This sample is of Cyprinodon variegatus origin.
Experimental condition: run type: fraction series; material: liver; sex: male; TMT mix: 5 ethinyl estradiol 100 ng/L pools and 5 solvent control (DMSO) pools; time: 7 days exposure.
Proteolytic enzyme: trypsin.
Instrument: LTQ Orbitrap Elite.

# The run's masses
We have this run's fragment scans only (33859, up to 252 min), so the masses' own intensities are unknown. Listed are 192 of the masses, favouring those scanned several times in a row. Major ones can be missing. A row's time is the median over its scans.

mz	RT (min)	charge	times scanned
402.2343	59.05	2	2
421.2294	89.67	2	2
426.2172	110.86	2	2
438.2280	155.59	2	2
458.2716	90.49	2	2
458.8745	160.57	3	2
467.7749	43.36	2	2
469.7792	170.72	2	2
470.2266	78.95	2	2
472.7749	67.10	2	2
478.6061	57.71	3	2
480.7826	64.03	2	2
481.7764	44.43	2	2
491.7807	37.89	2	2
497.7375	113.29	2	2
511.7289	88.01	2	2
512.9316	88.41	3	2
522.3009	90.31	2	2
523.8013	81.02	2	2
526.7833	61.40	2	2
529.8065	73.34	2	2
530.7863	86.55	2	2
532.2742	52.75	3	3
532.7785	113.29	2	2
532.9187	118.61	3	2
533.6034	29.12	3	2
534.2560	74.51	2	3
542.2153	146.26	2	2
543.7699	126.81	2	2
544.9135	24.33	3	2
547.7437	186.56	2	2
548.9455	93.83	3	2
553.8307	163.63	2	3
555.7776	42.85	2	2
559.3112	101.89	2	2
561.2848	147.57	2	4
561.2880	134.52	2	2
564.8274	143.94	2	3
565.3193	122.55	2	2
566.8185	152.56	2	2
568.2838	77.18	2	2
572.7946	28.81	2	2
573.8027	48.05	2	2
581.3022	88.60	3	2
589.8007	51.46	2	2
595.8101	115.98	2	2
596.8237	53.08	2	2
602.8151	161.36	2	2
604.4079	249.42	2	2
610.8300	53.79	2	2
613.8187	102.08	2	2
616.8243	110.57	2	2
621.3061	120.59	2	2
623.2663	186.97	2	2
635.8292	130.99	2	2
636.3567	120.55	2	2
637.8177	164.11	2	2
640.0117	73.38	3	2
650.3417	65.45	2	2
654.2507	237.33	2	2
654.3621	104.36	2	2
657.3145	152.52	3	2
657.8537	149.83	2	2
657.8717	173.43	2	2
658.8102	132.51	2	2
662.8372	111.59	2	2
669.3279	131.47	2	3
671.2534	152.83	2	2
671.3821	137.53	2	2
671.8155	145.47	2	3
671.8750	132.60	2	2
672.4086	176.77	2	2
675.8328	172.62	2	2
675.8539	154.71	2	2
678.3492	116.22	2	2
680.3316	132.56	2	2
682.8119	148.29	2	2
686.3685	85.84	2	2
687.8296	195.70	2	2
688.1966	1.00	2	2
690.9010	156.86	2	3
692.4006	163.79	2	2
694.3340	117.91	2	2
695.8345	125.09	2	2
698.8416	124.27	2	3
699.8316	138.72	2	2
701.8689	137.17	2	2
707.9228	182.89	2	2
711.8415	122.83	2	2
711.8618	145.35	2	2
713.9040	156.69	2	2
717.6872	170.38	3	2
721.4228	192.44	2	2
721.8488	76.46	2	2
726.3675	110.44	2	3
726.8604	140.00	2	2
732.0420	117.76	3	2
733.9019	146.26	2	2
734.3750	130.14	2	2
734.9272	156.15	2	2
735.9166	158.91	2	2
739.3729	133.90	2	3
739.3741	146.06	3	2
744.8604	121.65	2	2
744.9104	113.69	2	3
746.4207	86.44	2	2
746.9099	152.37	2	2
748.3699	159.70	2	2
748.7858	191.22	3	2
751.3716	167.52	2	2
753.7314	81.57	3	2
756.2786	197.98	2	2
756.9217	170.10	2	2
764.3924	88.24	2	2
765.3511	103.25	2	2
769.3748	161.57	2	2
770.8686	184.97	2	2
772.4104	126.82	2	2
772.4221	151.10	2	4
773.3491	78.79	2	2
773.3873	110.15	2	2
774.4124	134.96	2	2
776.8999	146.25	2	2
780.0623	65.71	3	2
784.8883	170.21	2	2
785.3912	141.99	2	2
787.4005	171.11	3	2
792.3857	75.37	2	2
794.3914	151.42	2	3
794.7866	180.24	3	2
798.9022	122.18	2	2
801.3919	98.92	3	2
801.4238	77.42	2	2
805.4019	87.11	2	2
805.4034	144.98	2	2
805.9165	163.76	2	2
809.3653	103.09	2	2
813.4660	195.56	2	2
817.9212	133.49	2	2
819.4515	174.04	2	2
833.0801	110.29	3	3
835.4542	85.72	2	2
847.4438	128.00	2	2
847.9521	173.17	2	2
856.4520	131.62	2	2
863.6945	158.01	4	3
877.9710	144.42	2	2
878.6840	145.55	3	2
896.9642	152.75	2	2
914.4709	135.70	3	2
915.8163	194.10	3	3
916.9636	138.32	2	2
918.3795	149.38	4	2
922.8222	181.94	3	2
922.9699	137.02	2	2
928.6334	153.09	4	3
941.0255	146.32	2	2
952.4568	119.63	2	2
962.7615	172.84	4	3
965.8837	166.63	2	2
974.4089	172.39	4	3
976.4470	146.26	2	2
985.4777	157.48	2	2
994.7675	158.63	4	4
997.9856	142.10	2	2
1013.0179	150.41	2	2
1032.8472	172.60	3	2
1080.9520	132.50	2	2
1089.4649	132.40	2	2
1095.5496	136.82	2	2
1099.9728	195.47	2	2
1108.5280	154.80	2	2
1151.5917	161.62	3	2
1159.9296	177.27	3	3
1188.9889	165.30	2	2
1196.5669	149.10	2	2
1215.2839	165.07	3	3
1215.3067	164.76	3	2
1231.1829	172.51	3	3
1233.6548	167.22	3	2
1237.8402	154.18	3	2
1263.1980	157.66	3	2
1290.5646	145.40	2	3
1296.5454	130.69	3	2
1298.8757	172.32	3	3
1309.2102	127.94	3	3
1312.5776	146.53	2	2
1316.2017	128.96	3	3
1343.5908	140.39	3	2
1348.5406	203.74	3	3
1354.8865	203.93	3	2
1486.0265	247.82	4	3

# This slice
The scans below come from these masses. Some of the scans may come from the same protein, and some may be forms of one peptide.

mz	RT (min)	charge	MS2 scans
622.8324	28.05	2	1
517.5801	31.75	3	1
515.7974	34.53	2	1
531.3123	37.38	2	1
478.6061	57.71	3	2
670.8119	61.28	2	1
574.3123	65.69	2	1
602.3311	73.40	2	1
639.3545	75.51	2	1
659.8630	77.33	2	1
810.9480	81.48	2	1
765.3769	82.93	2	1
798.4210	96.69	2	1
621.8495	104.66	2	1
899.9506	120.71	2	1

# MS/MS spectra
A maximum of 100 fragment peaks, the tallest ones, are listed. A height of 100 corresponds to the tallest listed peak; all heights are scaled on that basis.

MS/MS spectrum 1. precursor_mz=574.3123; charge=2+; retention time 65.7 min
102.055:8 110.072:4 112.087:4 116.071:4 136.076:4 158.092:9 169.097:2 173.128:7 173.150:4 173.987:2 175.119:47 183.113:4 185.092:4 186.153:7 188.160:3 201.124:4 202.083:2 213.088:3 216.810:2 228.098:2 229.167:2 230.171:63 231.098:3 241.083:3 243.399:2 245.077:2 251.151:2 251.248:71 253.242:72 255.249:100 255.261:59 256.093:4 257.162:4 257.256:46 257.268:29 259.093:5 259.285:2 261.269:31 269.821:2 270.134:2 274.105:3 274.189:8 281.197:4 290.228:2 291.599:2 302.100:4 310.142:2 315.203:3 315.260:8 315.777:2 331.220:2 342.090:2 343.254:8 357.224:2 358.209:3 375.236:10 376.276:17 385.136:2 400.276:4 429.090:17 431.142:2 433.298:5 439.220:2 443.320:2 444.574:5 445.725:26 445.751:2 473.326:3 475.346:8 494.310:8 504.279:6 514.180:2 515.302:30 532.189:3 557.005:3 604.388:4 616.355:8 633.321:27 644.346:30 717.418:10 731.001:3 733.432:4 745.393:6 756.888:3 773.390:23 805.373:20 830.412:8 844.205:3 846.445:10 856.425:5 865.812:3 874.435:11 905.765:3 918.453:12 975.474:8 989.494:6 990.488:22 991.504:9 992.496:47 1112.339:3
Top hit: [TMT6plex]-GDLEEISR
Assignment confidence: less likely
Peak assignments:
175.119	y1
375.236	y3
504.279	y4
633.321	y5
515.302	b3
644.346	b4
773.390	b5
158.092	y1-NH3
357.224	y3-H2O
358.209	y3-NH3
616.355	a4
745.393	a5
102.055	immonium E
112.087	immonium R-NH3
230.171	tag ion

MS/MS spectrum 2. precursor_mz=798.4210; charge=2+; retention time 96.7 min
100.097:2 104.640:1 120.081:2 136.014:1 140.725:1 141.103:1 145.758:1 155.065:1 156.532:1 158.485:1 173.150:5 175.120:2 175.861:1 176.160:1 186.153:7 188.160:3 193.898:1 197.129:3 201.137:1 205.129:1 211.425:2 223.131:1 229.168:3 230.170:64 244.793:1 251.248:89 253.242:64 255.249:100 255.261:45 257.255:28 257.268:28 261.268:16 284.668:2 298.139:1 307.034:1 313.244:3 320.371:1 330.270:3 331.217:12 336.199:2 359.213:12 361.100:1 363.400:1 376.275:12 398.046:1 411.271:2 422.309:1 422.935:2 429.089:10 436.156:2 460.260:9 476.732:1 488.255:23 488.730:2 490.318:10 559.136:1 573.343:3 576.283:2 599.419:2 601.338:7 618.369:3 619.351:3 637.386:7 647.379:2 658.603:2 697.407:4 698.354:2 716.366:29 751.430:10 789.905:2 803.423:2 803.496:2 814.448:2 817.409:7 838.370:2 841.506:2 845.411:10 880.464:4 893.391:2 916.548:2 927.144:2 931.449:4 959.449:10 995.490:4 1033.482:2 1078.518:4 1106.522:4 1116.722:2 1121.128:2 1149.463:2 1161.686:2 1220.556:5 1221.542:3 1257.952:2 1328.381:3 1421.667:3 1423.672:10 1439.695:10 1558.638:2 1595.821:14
Top hit: [TMT6plex]-EELDENFNK[TMT6plex]
Assignment confidence: almost certain
Peak assignments:
376.275	y1
490.318	y2
637.386	y3
751.430	y4
880.464	y5
995.490	y6
359.213	b1
488.255	b2
601.338	b3
716.366	b4
845.411	b5
959.449	b6
1106.522	b7
1220.556	b8
698.354	b4-H2O
331.217	a1
460.260	a2
573.343	a3
817.409	a5
1078.518	a7
789.905	p-NH3++
1595.821	p
120.081	immonium F
230.170	tag ion

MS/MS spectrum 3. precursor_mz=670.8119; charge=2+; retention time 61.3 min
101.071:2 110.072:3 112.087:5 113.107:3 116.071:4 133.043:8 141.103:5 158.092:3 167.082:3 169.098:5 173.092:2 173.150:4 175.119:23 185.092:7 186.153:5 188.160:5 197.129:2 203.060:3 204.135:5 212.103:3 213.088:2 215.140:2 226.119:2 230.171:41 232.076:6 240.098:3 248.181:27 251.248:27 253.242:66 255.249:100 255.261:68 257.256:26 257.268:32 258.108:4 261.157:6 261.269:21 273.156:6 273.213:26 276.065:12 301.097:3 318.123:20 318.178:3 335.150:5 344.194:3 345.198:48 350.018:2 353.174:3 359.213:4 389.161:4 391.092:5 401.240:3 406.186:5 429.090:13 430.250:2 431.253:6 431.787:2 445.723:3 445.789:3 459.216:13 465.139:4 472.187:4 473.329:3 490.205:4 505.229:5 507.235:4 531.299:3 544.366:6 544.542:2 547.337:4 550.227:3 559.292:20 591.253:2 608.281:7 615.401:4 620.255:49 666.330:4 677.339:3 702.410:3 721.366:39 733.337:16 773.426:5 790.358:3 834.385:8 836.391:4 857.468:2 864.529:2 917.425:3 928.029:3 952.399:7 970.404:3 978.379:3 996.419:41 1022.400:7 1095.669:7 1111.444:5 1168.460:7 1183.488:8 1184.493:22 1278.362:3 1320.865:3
Top hit: [TMT6plex]-N[Deamidated]C[Carbamidomethyl]DITTAC[Carbamidomethyl]R
Assignment confidence: almost certain
Peak assignments:
175.119	y1
335.150	y2
406.186	y3
507.235	y4
608.281	y5
721.366	y6
836.391	y7
996.419	y8
345.198	b1
505.229	b2
620.255	b3
733.337	b4
834.385	b5
158.092	y1-NH3
318.123	y2-NH3
389.161	y3-NH3
490.205	y4-NH3
591.253	y5-NH3
917.425	b6-H2O
112.087	immonium R-NH3
133.043	immonium C(cam)
230.171	tag ion

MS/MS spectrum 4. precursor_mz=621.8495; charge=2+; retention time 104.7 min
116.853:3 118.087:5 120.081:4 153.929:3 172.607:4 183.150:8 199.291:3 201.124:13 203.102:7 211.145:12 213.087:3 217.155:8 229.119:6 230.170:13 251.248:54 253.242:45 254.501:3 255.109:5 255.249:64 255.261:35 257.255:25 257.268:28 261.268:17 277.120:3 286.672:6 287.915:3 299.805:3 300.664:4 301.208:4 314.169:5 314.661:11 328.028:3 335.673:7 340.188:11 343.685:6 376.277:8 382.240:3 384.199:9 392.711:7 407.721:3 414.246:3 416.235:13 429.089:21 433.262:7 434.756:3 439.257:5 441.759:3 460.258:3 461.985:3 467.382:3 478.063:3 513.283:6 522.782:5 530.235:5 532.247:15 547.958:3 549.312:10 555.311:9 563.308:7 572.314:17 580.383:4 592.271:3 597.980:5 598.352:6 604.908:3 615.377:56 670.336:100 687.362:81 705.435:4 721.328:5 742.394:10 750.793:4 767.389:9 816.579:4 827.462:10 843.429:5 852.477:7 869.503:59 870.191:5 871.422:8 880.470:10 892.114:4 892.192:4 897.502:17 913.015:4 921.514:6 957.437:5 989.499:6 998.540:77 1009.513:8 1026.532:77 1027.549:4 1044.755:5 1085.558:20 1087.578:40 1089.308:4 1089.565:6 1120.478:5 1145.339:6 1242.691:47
Top hit: [TMT6plex]-ADRDPLEVV
Assignment confidence: almost certain
Peak assignments:
118.087	y1
217.155	y2
827.462	y7
301.208	b1
416.235	b2
687.362	b4
392.711	b5++
897.502	b6
1026.532	b7
563.308	b8++
555.311	b3-NH3
670.336	b4-NH3
335.673	b4-NH3++
767.389	b5-NH3
384.199	b5-NH3++
880.470	b6-NH3
1009.513	b7-NH3
869.503	a6
1242.691	p
340.188	internal-PLE
439.257	internal-PLEV
230.170	tag ion

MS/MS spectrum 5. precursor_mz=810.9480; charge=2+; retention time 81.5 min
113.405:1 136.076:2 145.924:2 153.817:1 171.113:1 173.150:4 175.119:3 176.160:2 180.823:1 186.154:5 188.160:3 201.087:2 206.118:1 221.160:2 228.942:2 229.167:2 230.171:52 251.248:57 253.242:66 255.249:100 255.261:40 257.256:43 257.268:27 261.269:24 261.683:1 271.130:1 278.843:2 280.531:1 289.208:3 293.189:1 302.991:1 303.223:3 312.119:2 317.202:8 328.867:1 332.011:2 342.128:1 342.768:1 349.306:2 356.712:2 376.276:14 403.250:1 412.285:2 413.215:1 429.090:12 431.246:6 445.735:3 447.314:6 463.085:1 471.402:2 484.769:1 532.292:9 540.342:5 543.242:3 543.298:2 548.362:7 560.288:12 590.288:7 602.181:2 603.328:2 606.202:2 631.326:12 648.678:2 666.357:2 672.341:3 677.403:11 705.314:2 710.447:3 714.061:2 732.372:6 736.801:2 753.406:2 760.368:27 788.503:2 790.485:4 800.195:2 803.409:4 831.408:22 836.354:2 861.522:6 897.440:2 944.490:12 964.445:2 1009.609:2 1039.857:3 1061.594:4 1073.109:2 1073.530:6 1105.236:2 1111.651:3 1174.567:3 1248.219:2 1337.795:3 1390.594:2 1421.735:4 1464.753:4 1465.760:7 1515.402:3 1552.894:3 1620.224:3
Top hit: [TMT6plex]-SNEAEAIETAK[TMT6plex]
Assignment confidence: almost certain
Peak assignments:
376.276	y1
447.314	y2
548.362	y3
677.403	y4
790.485	y5
861.522	y6
1061.594	y8
317.202	b1
431.246	b2
560.288	b3
631.326	b4
760.368	b5
831.408	b6
944.490	b7
1073.530	b8
289.208	a1
403.250	a2
532.292	a3
603.328	a4
732.372	a5
803.409	a6
230.171	tag ion

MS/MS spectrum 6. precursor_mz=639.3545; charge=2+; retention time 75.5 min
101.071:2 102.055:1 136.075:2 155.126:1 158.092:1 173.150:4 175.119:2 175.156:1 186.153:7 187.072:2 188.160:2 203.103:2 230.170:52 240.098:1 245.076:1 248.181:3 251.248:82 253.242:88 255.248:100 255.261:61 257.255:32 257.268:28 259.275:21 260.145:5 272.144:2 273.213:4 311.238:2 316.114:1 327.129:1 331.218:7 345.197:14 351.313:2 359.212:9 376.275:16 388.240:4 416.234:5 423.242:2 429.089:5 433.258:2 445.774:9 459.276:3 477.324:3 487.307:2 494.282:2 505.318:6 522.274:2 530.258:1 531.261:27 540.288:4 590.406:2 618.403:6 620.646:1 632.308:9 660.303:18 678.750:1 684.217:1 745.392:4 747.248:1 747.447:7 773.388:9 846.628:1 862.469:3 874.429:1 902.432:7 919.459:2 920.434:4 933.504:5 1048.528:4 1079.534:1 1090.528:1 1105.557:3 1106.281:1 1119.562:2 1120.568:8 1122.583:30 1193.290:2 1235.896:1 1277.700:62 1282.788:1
Top hit: [TMT6plex]-DADELEK[TMT6plex]
Assignment confidence: almost certain
Peak assignments:
376.275	y1
505.318	y2
618.403	y3
747.447	y4
862.469	y5
933.504	y6
345.197	b1
416.234	b2
531.261	b3
660.303	b4
773.388	b5
902.432	b6
487.307	y2-H2O
388.240	a2
632.308	a4
745.392	a5
1277.700	p
102.055	immonium E
230.170	tag ion

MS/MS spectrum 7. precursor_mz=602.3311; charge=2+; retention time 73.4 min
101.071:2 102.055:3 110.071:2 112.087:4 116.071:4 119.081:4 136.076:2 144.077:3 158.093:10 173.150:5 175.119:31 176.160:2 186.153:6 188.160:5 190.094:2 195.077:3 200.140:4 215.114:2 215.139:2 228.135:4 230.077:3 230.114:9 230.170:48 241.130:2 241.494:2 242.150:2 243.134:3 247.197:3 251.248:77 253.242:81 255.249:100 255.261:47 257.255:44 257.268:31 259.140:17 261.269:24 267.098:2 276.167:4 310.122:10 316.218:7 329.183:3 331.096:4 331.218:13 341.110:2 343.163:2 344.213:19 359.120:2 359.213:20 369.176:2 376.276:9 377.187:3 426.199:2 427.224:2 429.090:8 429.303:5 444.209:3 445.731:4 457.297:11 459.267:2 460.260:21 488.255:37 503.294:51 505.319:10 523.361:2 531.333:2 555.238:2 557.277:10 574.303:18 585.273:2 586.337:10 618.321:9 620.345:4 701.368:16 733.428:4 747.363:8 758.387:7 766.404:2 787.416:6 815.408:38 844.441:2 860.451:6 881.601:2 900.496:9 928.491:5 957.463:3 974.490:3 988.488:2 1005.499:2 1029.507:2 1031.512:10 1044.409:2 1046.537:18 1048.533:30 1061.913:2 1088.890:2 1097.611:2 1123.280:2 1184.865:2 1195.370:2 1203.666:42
Top hit: [TMT6plex]-NLEDGGLTR
Assignment confidence: almost certain
Peak assignments:
175.119	y1
276.167	y2
503.294	y5
618.321	y6
747.363	y7
860.451	y8
344.213	b1
457.297	b2
586.337	b3
701.368	b4
758.387	b5
815.408	b6
928.491	b7
158.093	y1-NH3
259.140	y2-NH3
316.218	a1
429.303	a2
787.416	a6
900.496	a7
228.135	internal-GGL
230.077	internal-DGG
329.183	internal-GGLT
343.163	internal-DGGL
359.120	internal-EDGG
102.055	immonium E
112.087	immonium R-NH3
230.170	tag ion

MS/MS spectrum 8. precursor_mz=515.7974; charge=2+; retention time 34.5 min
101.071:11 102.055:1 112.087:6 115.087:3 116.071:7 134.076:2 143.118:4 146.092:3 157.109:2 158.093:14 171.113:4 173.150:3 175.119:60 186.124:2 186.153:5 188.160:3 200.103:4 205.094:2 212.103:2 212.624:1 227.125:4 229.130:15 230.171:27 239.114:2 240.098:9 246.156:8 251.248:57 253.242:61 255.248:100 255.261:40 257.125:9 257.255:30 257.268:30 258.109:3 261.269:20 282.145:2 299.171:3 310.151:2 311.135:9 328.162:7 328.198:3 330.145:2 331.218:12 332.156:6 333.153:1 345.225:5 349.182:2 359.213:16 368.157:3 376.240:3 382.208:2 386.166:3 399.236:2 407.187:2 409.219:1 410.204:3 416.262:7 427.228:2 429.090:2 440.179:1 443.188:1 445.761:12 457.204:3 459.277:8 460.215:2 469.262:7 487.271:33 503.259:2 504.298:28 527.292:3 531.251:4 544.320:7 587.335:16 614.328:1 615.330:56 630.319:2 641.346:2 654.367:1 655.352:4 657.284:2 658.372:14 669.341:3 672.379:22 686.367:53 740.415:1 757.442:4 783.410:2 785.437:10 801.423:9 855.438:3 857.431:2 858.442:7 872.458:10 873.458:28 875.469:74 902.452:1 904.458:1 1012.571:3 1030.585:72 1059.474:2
Top hit: [TMT6plex]-EQQAVAR
Assignment confidence: highly likely
Peak assignments:
175.119	y1
246.156	y2
345.225	y3
416.262	y4
544.320	y5
672.379	y6
359.213	b1
487.271	b2
615.330	b3
686.367	b4
785.437	b5
157.109	y1-H2O
158.093	y1-NH3
229.130	y2-NH3
328.198	y3-NH3
399.236	y4-NH3
527.292	y5-NH3
655.352	y6-NH3
469.262	b2-H2O
669.341	b4-NH3
331.218	a1
459.277	a2
587.335	a3
658.372	a4
757.442	a5
1030.585	p
299.171	internal-QAV
328.162	internal-QQA
427.228	internal-QQAV
101.071	immonium Q
102.055	immonium E
112.087	immonium R-NH3
230.171	tag ion

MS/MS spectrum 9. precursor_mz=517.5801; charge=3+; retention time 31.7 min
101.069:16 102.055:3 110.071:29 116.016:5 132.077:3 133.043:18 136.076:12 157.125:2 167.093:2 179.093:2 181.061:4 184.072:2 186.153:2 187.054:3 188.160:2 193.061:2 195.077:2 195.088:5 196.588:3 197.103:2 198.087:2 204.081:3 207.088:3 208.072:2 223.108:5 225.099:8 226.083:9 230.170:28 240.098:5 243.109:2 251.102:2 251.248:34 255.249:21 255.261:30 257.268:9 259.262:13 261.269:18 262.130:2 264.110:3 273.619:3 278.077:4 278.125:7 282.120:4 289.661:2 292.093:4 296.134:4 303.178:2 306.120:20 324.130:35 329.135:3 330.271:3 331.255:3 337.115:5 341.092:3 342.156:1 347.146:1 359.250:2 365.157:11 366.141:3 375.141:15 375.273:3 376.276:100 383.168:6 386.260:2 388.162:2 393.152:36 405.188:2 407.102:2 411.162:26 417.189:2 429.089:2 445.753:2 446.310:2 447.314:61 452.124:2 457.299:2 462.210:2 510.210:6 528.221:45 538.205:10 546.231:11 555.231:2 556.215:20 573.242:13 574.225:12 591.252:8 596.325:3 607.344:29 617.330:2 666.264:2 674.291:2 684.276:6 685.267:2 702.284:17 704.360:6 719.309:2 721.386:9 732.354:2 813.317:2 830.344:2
Top hit: EGHSYQQNC[Carbamidomethyl]AK[TMT6plex]
Assignment confidence: almost certain
Peak assignments:
376.276	y1
447.314	y2
607.344	y3
721.386	y4
324.130	b3
411.162	b4
574.225	b5
702.284	b6
830.344	b7
359.250	y1-NH3
704.360	y4-NH3
306.120	b3-H2O
393.152	b4-H2O
556.215	b5-H2O
684.276	b6-H2O
813.317	b7-NH3
102.055	a1
296.134	a3
383.168	a4
546.231	a5
674.291	a6
167.093	internal-GH-CO
195.088	internal-GH
197.103	internal-HS-CO
207.088	internal-HS-H2O
223.108	internal-SY-CO
225.099	internal-HS
243.109	internal-QN
251.102	internal-SY
264.110	internal-GHS-H2O
282.120	internal-GHS
388.162	internal-HSY
101.069	immonium Q
110.071	immonium H
133.043	immonium C(cam)
136.076	immonium Y
230.170	tag ion

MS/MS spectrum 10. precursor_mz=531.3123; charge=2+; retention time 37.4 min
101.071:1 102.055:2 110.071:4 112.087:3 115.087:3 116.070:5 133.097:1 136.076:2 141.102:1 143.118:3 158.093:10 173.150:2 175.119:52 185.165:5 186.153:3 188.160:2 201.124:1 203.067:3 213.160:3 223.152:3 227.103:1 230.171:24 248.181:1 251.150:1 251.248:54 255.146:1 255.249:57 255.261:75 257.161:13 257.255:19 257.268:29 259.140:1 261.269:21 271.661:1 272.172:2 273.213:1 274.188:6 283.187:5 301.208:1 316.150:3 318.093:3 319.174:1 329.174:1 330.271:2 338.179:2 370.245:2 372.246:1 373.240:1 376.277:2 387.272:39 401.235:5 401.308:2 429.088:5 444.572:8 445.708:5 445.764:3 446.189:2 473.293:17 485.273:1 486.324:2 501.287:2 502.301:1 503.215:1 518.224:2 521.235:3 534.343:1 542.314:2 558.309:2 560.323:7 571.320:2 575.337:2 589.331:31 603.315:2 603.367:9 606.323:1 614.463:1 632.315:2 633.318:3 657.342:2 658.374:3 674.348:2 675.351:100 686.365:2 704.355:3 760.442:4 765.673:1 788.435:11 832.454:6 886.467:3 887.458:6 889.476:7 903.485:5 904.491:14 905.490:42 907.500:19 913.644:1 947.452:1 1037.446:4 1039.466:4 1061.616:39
Top hit: K[TMT6plex]DSDIVR
Assignment confidence: more likely than not
Other possibilities: [TMT6plex]-KDSDIVR (less likely)
Peak assignments under the best match:
175.119	y1
274.188	y2
387.272	y3
502.301	y4
589.331	y5
704.355	y6
473.293	b2
560.323	b3
675.351	b4
338.179	b4++
788.435	b5
158.093	y1-NH3
257.161	y2-NH3
370.245	y3-NH3
485.273	y4-NH3
571.320	y5-H2O
542.314	b3-H2O
657.342	b4-H2O
329.174	b4-H2O++
330.271	a1
760.442	a5
1061.616	p
316.150	internal-SDI
318.093	internal-DSD
112.087	immonium R-NH3
230.171	tag ion

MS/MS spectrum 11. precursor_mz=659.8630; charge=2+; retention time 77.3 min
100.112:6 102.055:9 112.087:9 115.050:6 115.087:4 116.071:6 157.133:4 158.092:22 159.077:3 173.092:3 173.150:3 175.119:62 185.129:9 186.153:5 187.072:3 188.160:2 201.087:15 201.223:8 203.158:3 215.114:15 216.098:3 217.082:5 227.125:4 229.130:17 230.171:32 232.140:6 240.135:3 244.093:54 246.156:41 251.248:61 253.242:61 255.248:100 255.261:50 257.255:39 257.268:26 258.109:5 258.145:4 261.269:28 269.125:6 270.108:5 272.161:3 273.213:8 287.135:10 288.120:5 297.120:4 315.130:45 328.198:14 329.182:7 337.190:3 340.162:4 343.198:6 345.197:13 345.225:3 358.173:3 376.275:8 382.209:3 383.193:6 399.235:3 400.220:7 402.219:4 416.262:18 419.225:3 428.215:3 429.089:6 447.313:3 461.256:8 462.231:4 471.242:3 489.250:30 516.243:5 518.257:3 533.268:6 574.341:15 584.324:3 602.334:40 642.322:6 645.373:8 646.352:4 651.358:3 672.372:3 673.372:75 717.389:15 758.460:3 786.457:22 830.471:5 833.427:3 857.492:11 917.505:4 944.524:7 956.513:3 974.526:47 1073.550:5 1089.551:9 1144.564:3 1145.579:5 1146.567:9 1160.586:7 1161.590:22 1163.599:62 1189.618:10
Top hit: [TMT6plex]-DGSIAIASEAR
Assignment confidence: almost certain
Peak assignments:
175.119	y1
246.156	y2
462.231	y4
533.268	y5
646.352	y6
717.389	y7
830.471	y8
917.505	y9
974.526	y10
345.197	b1
402.219	b2
489.250	b3
602.334	b4
673.372	b5
786.457	b6
857.492	b7
944.524	b8
158.092	y1-NH3
229.130	y2-NH3
358.173	y3-NH3
516.243	y5-NH3
956.513	y10-H2O
471.242	b3-H2O
584.324	b4-H2O
461.256	a3
574.341	a4
645.373	a5
758.460	a6
240.135	internal-GSI-H2O
258.145	internal-GSI
270.108	internal-ASE-H2O
272.161	internal-SIA
288.120	internal-ASE
329.182	internal-GSIA
343.198	internal-AIAS
102.055	immonium E
112.087	immonium R-NH3
230.171	tag ion

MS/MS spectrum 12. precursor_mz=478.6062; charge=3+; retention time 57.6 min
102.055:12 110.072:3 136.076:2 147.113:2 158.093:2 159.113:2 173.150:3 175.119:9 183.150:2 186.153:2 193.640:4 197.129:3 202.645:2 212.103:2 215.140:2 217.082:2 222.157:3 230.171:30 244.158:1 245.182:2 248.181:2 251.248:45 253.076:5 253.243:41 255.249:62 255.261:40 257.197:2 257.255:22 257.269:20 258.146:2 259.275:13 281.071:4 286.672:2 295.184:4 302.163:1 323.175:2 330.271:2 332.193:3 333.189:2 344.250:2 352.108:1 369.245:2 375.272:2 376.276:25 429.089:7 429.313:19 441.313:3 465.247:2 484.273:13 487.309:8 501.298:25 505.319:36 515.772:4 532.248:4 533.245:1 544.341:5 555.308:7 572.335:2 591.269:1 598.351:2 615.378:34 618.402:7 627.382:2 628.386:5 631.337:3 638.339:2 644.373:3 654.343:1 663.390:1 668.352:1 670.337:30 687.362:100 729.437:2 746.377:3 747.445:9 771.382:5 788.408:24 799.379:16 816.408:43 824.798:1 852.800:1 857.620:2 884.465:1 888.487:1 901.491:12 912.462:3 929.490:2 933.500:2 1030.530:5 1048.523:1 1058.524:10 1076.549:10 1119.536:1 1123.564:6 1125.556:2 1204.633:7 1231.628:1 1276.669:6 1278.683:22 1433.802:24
Against scan 6, this peptide measures about 156.10 Da heavier. Shared peaks include that scan's y1, y2, y3, y4 and y6. Moved by the same mass: scan 6's b1 to 501.298 (b2 here), b2 to 572.335 (b3 here), b3 to 687.362 (b4 here), b4 to 816.408 (b5 here), b5 to 929.490 (b6 here).
Top hit: [TMT6plex]-RDADELEK[TMT6plex]
Assignment confidence: almost certain
Peak assignments:
376.276	y1
505.319	y2
618.402	y3
747.445	y4
933.500	y6
193.640	b1++
501.298	b2
572.335	b3
286.672	b3++
687.362	b4
816.408	b5
929.490	b6
465.247	b6++
1058.524	b7
487.309	y2-H2O
244.158	y2-H2O++
729.437	y4-H2O
1030.530	y7-H2O
515.772	y7-H2O++
484.273	b2-NH3
555.308	b3-NH3
670.337	b4-NH3
799.379	b5-NH3
912.462	b6-NH3
544.341	a3
788.408	a5
901.491	a6
1433.802	p
102.055	immonium E
230.171	tag ion

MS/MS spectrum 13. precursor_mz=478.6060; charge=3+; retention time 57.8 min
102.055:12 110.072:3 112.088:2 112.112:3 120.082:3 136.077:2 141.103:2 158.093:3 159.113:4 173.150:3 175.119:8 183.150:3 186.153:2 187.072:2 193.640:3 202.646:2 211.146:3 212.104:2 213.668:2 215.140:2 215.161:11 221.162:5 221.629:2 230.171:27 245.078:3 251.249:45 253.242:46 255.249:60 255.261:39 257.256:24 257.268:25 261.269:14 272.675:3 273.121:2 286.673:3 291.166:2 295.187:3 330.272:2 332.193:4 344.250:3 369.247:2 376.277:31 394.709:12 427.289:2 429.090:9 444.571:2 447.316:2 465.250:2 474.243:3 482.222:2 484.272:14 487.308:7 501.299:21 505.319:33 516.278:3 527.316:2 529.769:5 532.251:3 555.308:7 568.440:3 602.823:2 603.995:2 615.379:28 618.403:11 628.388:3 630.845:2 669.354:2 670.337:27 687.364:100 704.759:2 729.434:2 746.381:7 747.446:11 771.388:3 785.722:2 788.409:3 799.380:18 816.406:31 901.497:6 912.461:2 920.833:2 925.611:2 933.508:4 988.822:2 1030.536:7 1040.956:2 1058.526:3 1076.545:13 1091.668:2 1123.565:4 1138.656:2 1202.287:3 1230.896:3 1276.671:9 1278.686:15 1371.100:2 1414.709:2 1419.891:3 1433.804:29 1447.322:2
Same precursor as scan 12 and at about the same time. Shared peaks include that scan's b5, b6++, b7, y1, y2, y3, y4 and y6.
Top hit: [TMT6plex]-RDADELEK[TMT6plex]
Assignment confidence: almost certain
Peak assignments:
376.277	y1
505.319	y2
618.403	y3
747.446	y4
933.508	y6
193.640	b1++
501.299	b2
286.673	b3++
687.364	b4
816.406	b5
465.250	b6++
1058.526	b7
529.769	b7++
487.308	y2-H2O
729.434	y4-H2O
1030.536	y7-H2O
484.272	b2-NH3
555.308	b3-NH3
669.354	b4-H2O
670.337	b4-NH3
799.380	b5-NH3
912.461	b6-NH3
788.409	a5
1433.804	p
102.055	immonium E
112.088	immonium R-NH3
230.171	tag ion

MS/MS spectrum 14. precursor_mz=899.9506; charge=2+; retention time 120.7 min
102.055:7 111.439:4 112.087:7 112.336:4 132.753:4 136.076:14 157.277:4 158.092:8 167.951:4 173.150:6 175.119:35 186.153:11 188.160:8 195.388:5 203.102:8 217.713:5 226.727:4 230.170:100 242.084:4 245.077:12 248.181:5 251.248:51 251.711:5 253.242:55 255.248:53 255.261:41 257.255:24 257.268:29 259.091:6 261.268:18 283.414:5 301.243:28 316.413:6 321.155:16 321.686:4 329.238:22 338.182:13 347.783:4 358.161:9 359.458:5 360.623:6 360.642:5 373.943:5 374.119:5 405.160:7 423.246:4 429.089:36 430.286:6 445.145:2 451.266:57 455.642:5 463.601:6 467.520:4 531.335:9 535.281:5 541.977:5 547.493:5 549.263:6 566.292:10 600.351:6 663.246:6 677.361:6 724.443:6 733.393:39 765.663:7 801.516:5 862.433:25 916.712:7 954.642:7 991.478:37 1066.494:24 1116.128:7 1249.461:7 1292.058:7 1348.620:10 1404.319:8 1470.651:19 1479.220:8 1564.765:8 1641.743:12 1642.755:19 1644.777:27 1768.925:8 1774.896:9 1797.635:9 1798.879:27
Top hit: [TMT6plex]-VTTSDEELEDLYR
Assignment confidence: almost certain
Peak assignments:
175.119	y1
338.182	y2
451.266	y3
566.292	y4
1066.494	y8
1470.651	y12
329.238	b1
430.286	b2
531.335	b3
733.393	b5
862.433	b6
991.478	b7
1348.620	b10
158.092	y1-NH3
321.155	y2-NH3
549.263	y4-NH3
600.351	b4-H2O
301.243	a1
1798.879	p
358.161	internal-LED
374.119	internal-DEE
405.160	internal-TTSD
102.055	immonium E
112.087	immonium R-NH3
136.076	immonium Y
230.170	tag ion

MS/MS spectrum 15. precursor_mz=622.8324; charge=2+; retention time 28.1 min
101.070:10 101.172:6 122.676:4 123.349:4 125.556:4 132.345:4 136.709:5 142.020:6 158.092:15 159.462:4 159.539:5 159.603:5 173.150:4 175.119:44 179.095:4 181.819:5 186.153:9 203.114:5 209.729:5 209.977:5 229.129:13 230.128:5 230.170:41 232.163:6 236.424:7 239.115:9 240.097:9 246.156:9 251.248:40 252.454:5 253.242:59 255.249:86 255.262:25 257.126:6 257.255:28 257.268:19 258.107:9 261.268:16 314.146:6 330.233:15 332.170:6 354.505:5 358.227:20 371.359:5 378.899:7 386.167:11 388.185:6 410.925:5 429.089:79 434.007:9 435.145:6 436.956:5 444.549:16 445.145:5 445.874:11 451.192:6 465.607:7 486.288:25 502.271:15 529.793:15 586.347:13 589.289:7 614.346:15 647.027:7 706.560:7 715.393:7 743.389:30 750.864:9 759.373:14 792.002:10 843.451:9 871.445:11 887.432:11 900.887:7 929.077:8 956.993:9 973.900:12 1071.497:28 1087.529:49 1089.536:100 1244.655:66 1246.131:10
Top hit: [TMT6plex]-QQQEQQAR
Assignment confidence: almost certain
Peak assignments:
175.119	y1
246.156	y2
502.271	y4
759.373	y6
887.432	y7
358.227	b1
486.288	b2
614.346	b3
743.389	b4
871.445	b5
158.092	y1-NH3
229.129	y2-NH3
330.233	a1
586.347	a3
715.393	a4
843.451	a5
1244.655	p
101.070	immonium Q
230.170	tag ion

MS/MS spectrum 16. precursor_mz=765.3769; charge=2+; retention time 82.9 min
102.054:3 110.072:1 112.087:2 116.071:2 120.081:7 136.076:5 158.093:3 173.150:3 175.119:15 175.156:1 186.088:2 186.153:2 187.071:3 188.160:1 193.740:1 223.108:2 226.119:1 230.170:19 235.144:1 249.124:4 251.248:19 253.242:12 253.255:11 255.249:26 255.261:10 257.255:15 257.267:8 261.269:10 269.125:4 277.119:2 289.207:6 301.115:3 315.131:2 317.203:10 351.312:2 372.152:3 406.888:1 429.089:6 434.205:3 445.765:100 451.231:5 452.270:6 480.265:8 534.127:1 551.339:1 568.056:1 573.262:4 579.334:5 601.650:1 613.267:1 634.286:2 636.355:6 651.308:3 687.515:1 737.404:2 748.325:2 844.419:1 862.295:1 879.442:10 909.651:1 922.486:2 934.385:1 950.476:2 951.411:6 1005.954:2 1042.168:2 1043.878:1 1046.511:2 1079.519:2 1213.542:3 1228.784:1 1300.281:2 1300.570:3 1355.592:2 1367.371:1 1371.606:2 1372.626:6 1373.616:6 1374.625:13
Top hit: [TMT6plex]-SYVGENAEFER
Assignment confidence: almost certain
Peak assignments:
175.119	y1
451.231	y3
651.308	y5
951.411	y8
1213.542	y10
317.203	b1
480.265	b2
579.334	b3
636.355	b4
879.442	b6
950.476	b7
1079.519	b8
158.093	y1-NH3
434.205	y3-NH3
634.286	y5-NH3
748.325	y6-NH3
934.385	y8-NH3
289.207	a1
452.270	a2
551.339	a3
922.486	a7
301.115	internal-GEN
315.131	internal-ENA
372.152	internal-GENA
102.054	immonium E
112.087	immonium R-NH3
120.081	immonium F
136.076	immonium Y
230.170	tag ion

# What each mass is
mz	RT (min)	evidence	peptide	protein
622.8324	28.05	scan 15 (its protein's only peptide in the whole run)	[TMT6plex]-QQQEQQAR	Calcyclin-binding protein (A0A3Q2E136) (rests on one peptide)
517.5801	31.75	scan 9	EGHSYQQNC[Carbamidomethyl]AK[TMT6plex]	NADH dehydrogenase [ubiquinone] 1 beta subcomplex subunit 10 (A0A3Q2CAA4)
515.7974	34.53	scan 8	[TMT6plex]-EQQAVAR	Aldehyde dehydrogenase (A0A3Q2CZ18)
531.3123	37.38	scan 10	K[TMT6plex]DSDIVR (site uncertain)	Succinyl-CoA:3-ketoacid-coenzyme A transferase (A0A3Q2CU35)
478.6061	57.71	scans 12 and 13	[TMT6plex]-RDADELEK[TMT6plex]	Spectrin alpha, non-erythrocytic 1 (A0A3Q2FM46)
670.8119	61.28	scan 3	[TMT6plex]-N[Deamidated]C[Carbamidomethyl]DITTAC[Carbamidomethyl]R	Aldehyde dehydrogenase (A0A3Q2CZ18)
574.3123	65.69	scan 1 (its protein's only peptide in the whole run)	[TMT6plex]-GDLEEISR (only a guess)	SKA complex subunit 1 (A0A3Q2EIU2), if the peptide is right (rests on one peptide)
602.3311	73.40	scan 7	[TMT6plex]-NLEDGGLTR	Epoxide hydrolase (A0A3Q2G855)
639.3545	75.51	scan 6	[TMT6plex]-DADELEK[TMT6plex]	Spectrin alpha, non-erythrocytic 1 (A0A3Q2FM46)
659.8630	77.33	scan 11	[TMT6plex]-DGSIAIASEAR	Succinyl-CoA:3-ketoacid-coenzyme A transferase (A0A3Q2CU35)
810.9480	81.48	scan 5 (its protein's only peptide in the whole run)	[TMT6plex]-SNEAEAIETAK[TMT6plex]	a variant or close relative of UBC core domain-containing protein (A0A3Q2CA52) (rests on one peptide)
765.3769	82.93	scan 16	[TMT6plex]-SYVGENAEFER	Succinyl-CoA:3-ketoacid-coenzyme A transferase (A0A3Q2CU35)
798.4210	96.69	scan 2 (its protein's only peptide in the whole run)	[TMT6plex]-EELDENFNK[TMT6plex]	UDP-glucuronosyltransferase (A0A3Q2DCU6) (rests on one peptide)
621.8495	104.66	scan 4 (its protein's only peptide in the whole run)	[TMT6plex]-ADRDPLEVV	NIF3-like protein 1 (A0A3Q2CFW1) (rests on one peptide)
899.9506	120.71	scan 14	[TMT6plex]-VTTSDEELEDLYR	Epoxide hydrolase (A0A3Q2G855)

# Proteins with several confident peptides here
- Scans 3 and 8: 2 peptides of Aldehyde dehydrogenase (A0A3Q2CZ18). These scans cover residues 4-10 and 222-230 of its 489 residues.
- Scans 6, 12 and 13: 2 peptides of Spectrin alpha, non-erythrocytic 1 (A0A3Q2FM46). These scans cover residues 61-68 of its 178 residues.
- Scans 7 and 14: 2 peptides of Epoxide hydrolase (A0A3Q2G855). These scans cover residues 53-65 and 338-346 of its 459 residues.
- Scans 10, 11 and 16: 3 peptides of Succinyl-CoA:3-ketoacid-coenzyme A transferase (A0A3Q2CU35). These scans cover residues 123-133, 186-196 and 305-311 of its 527 residues.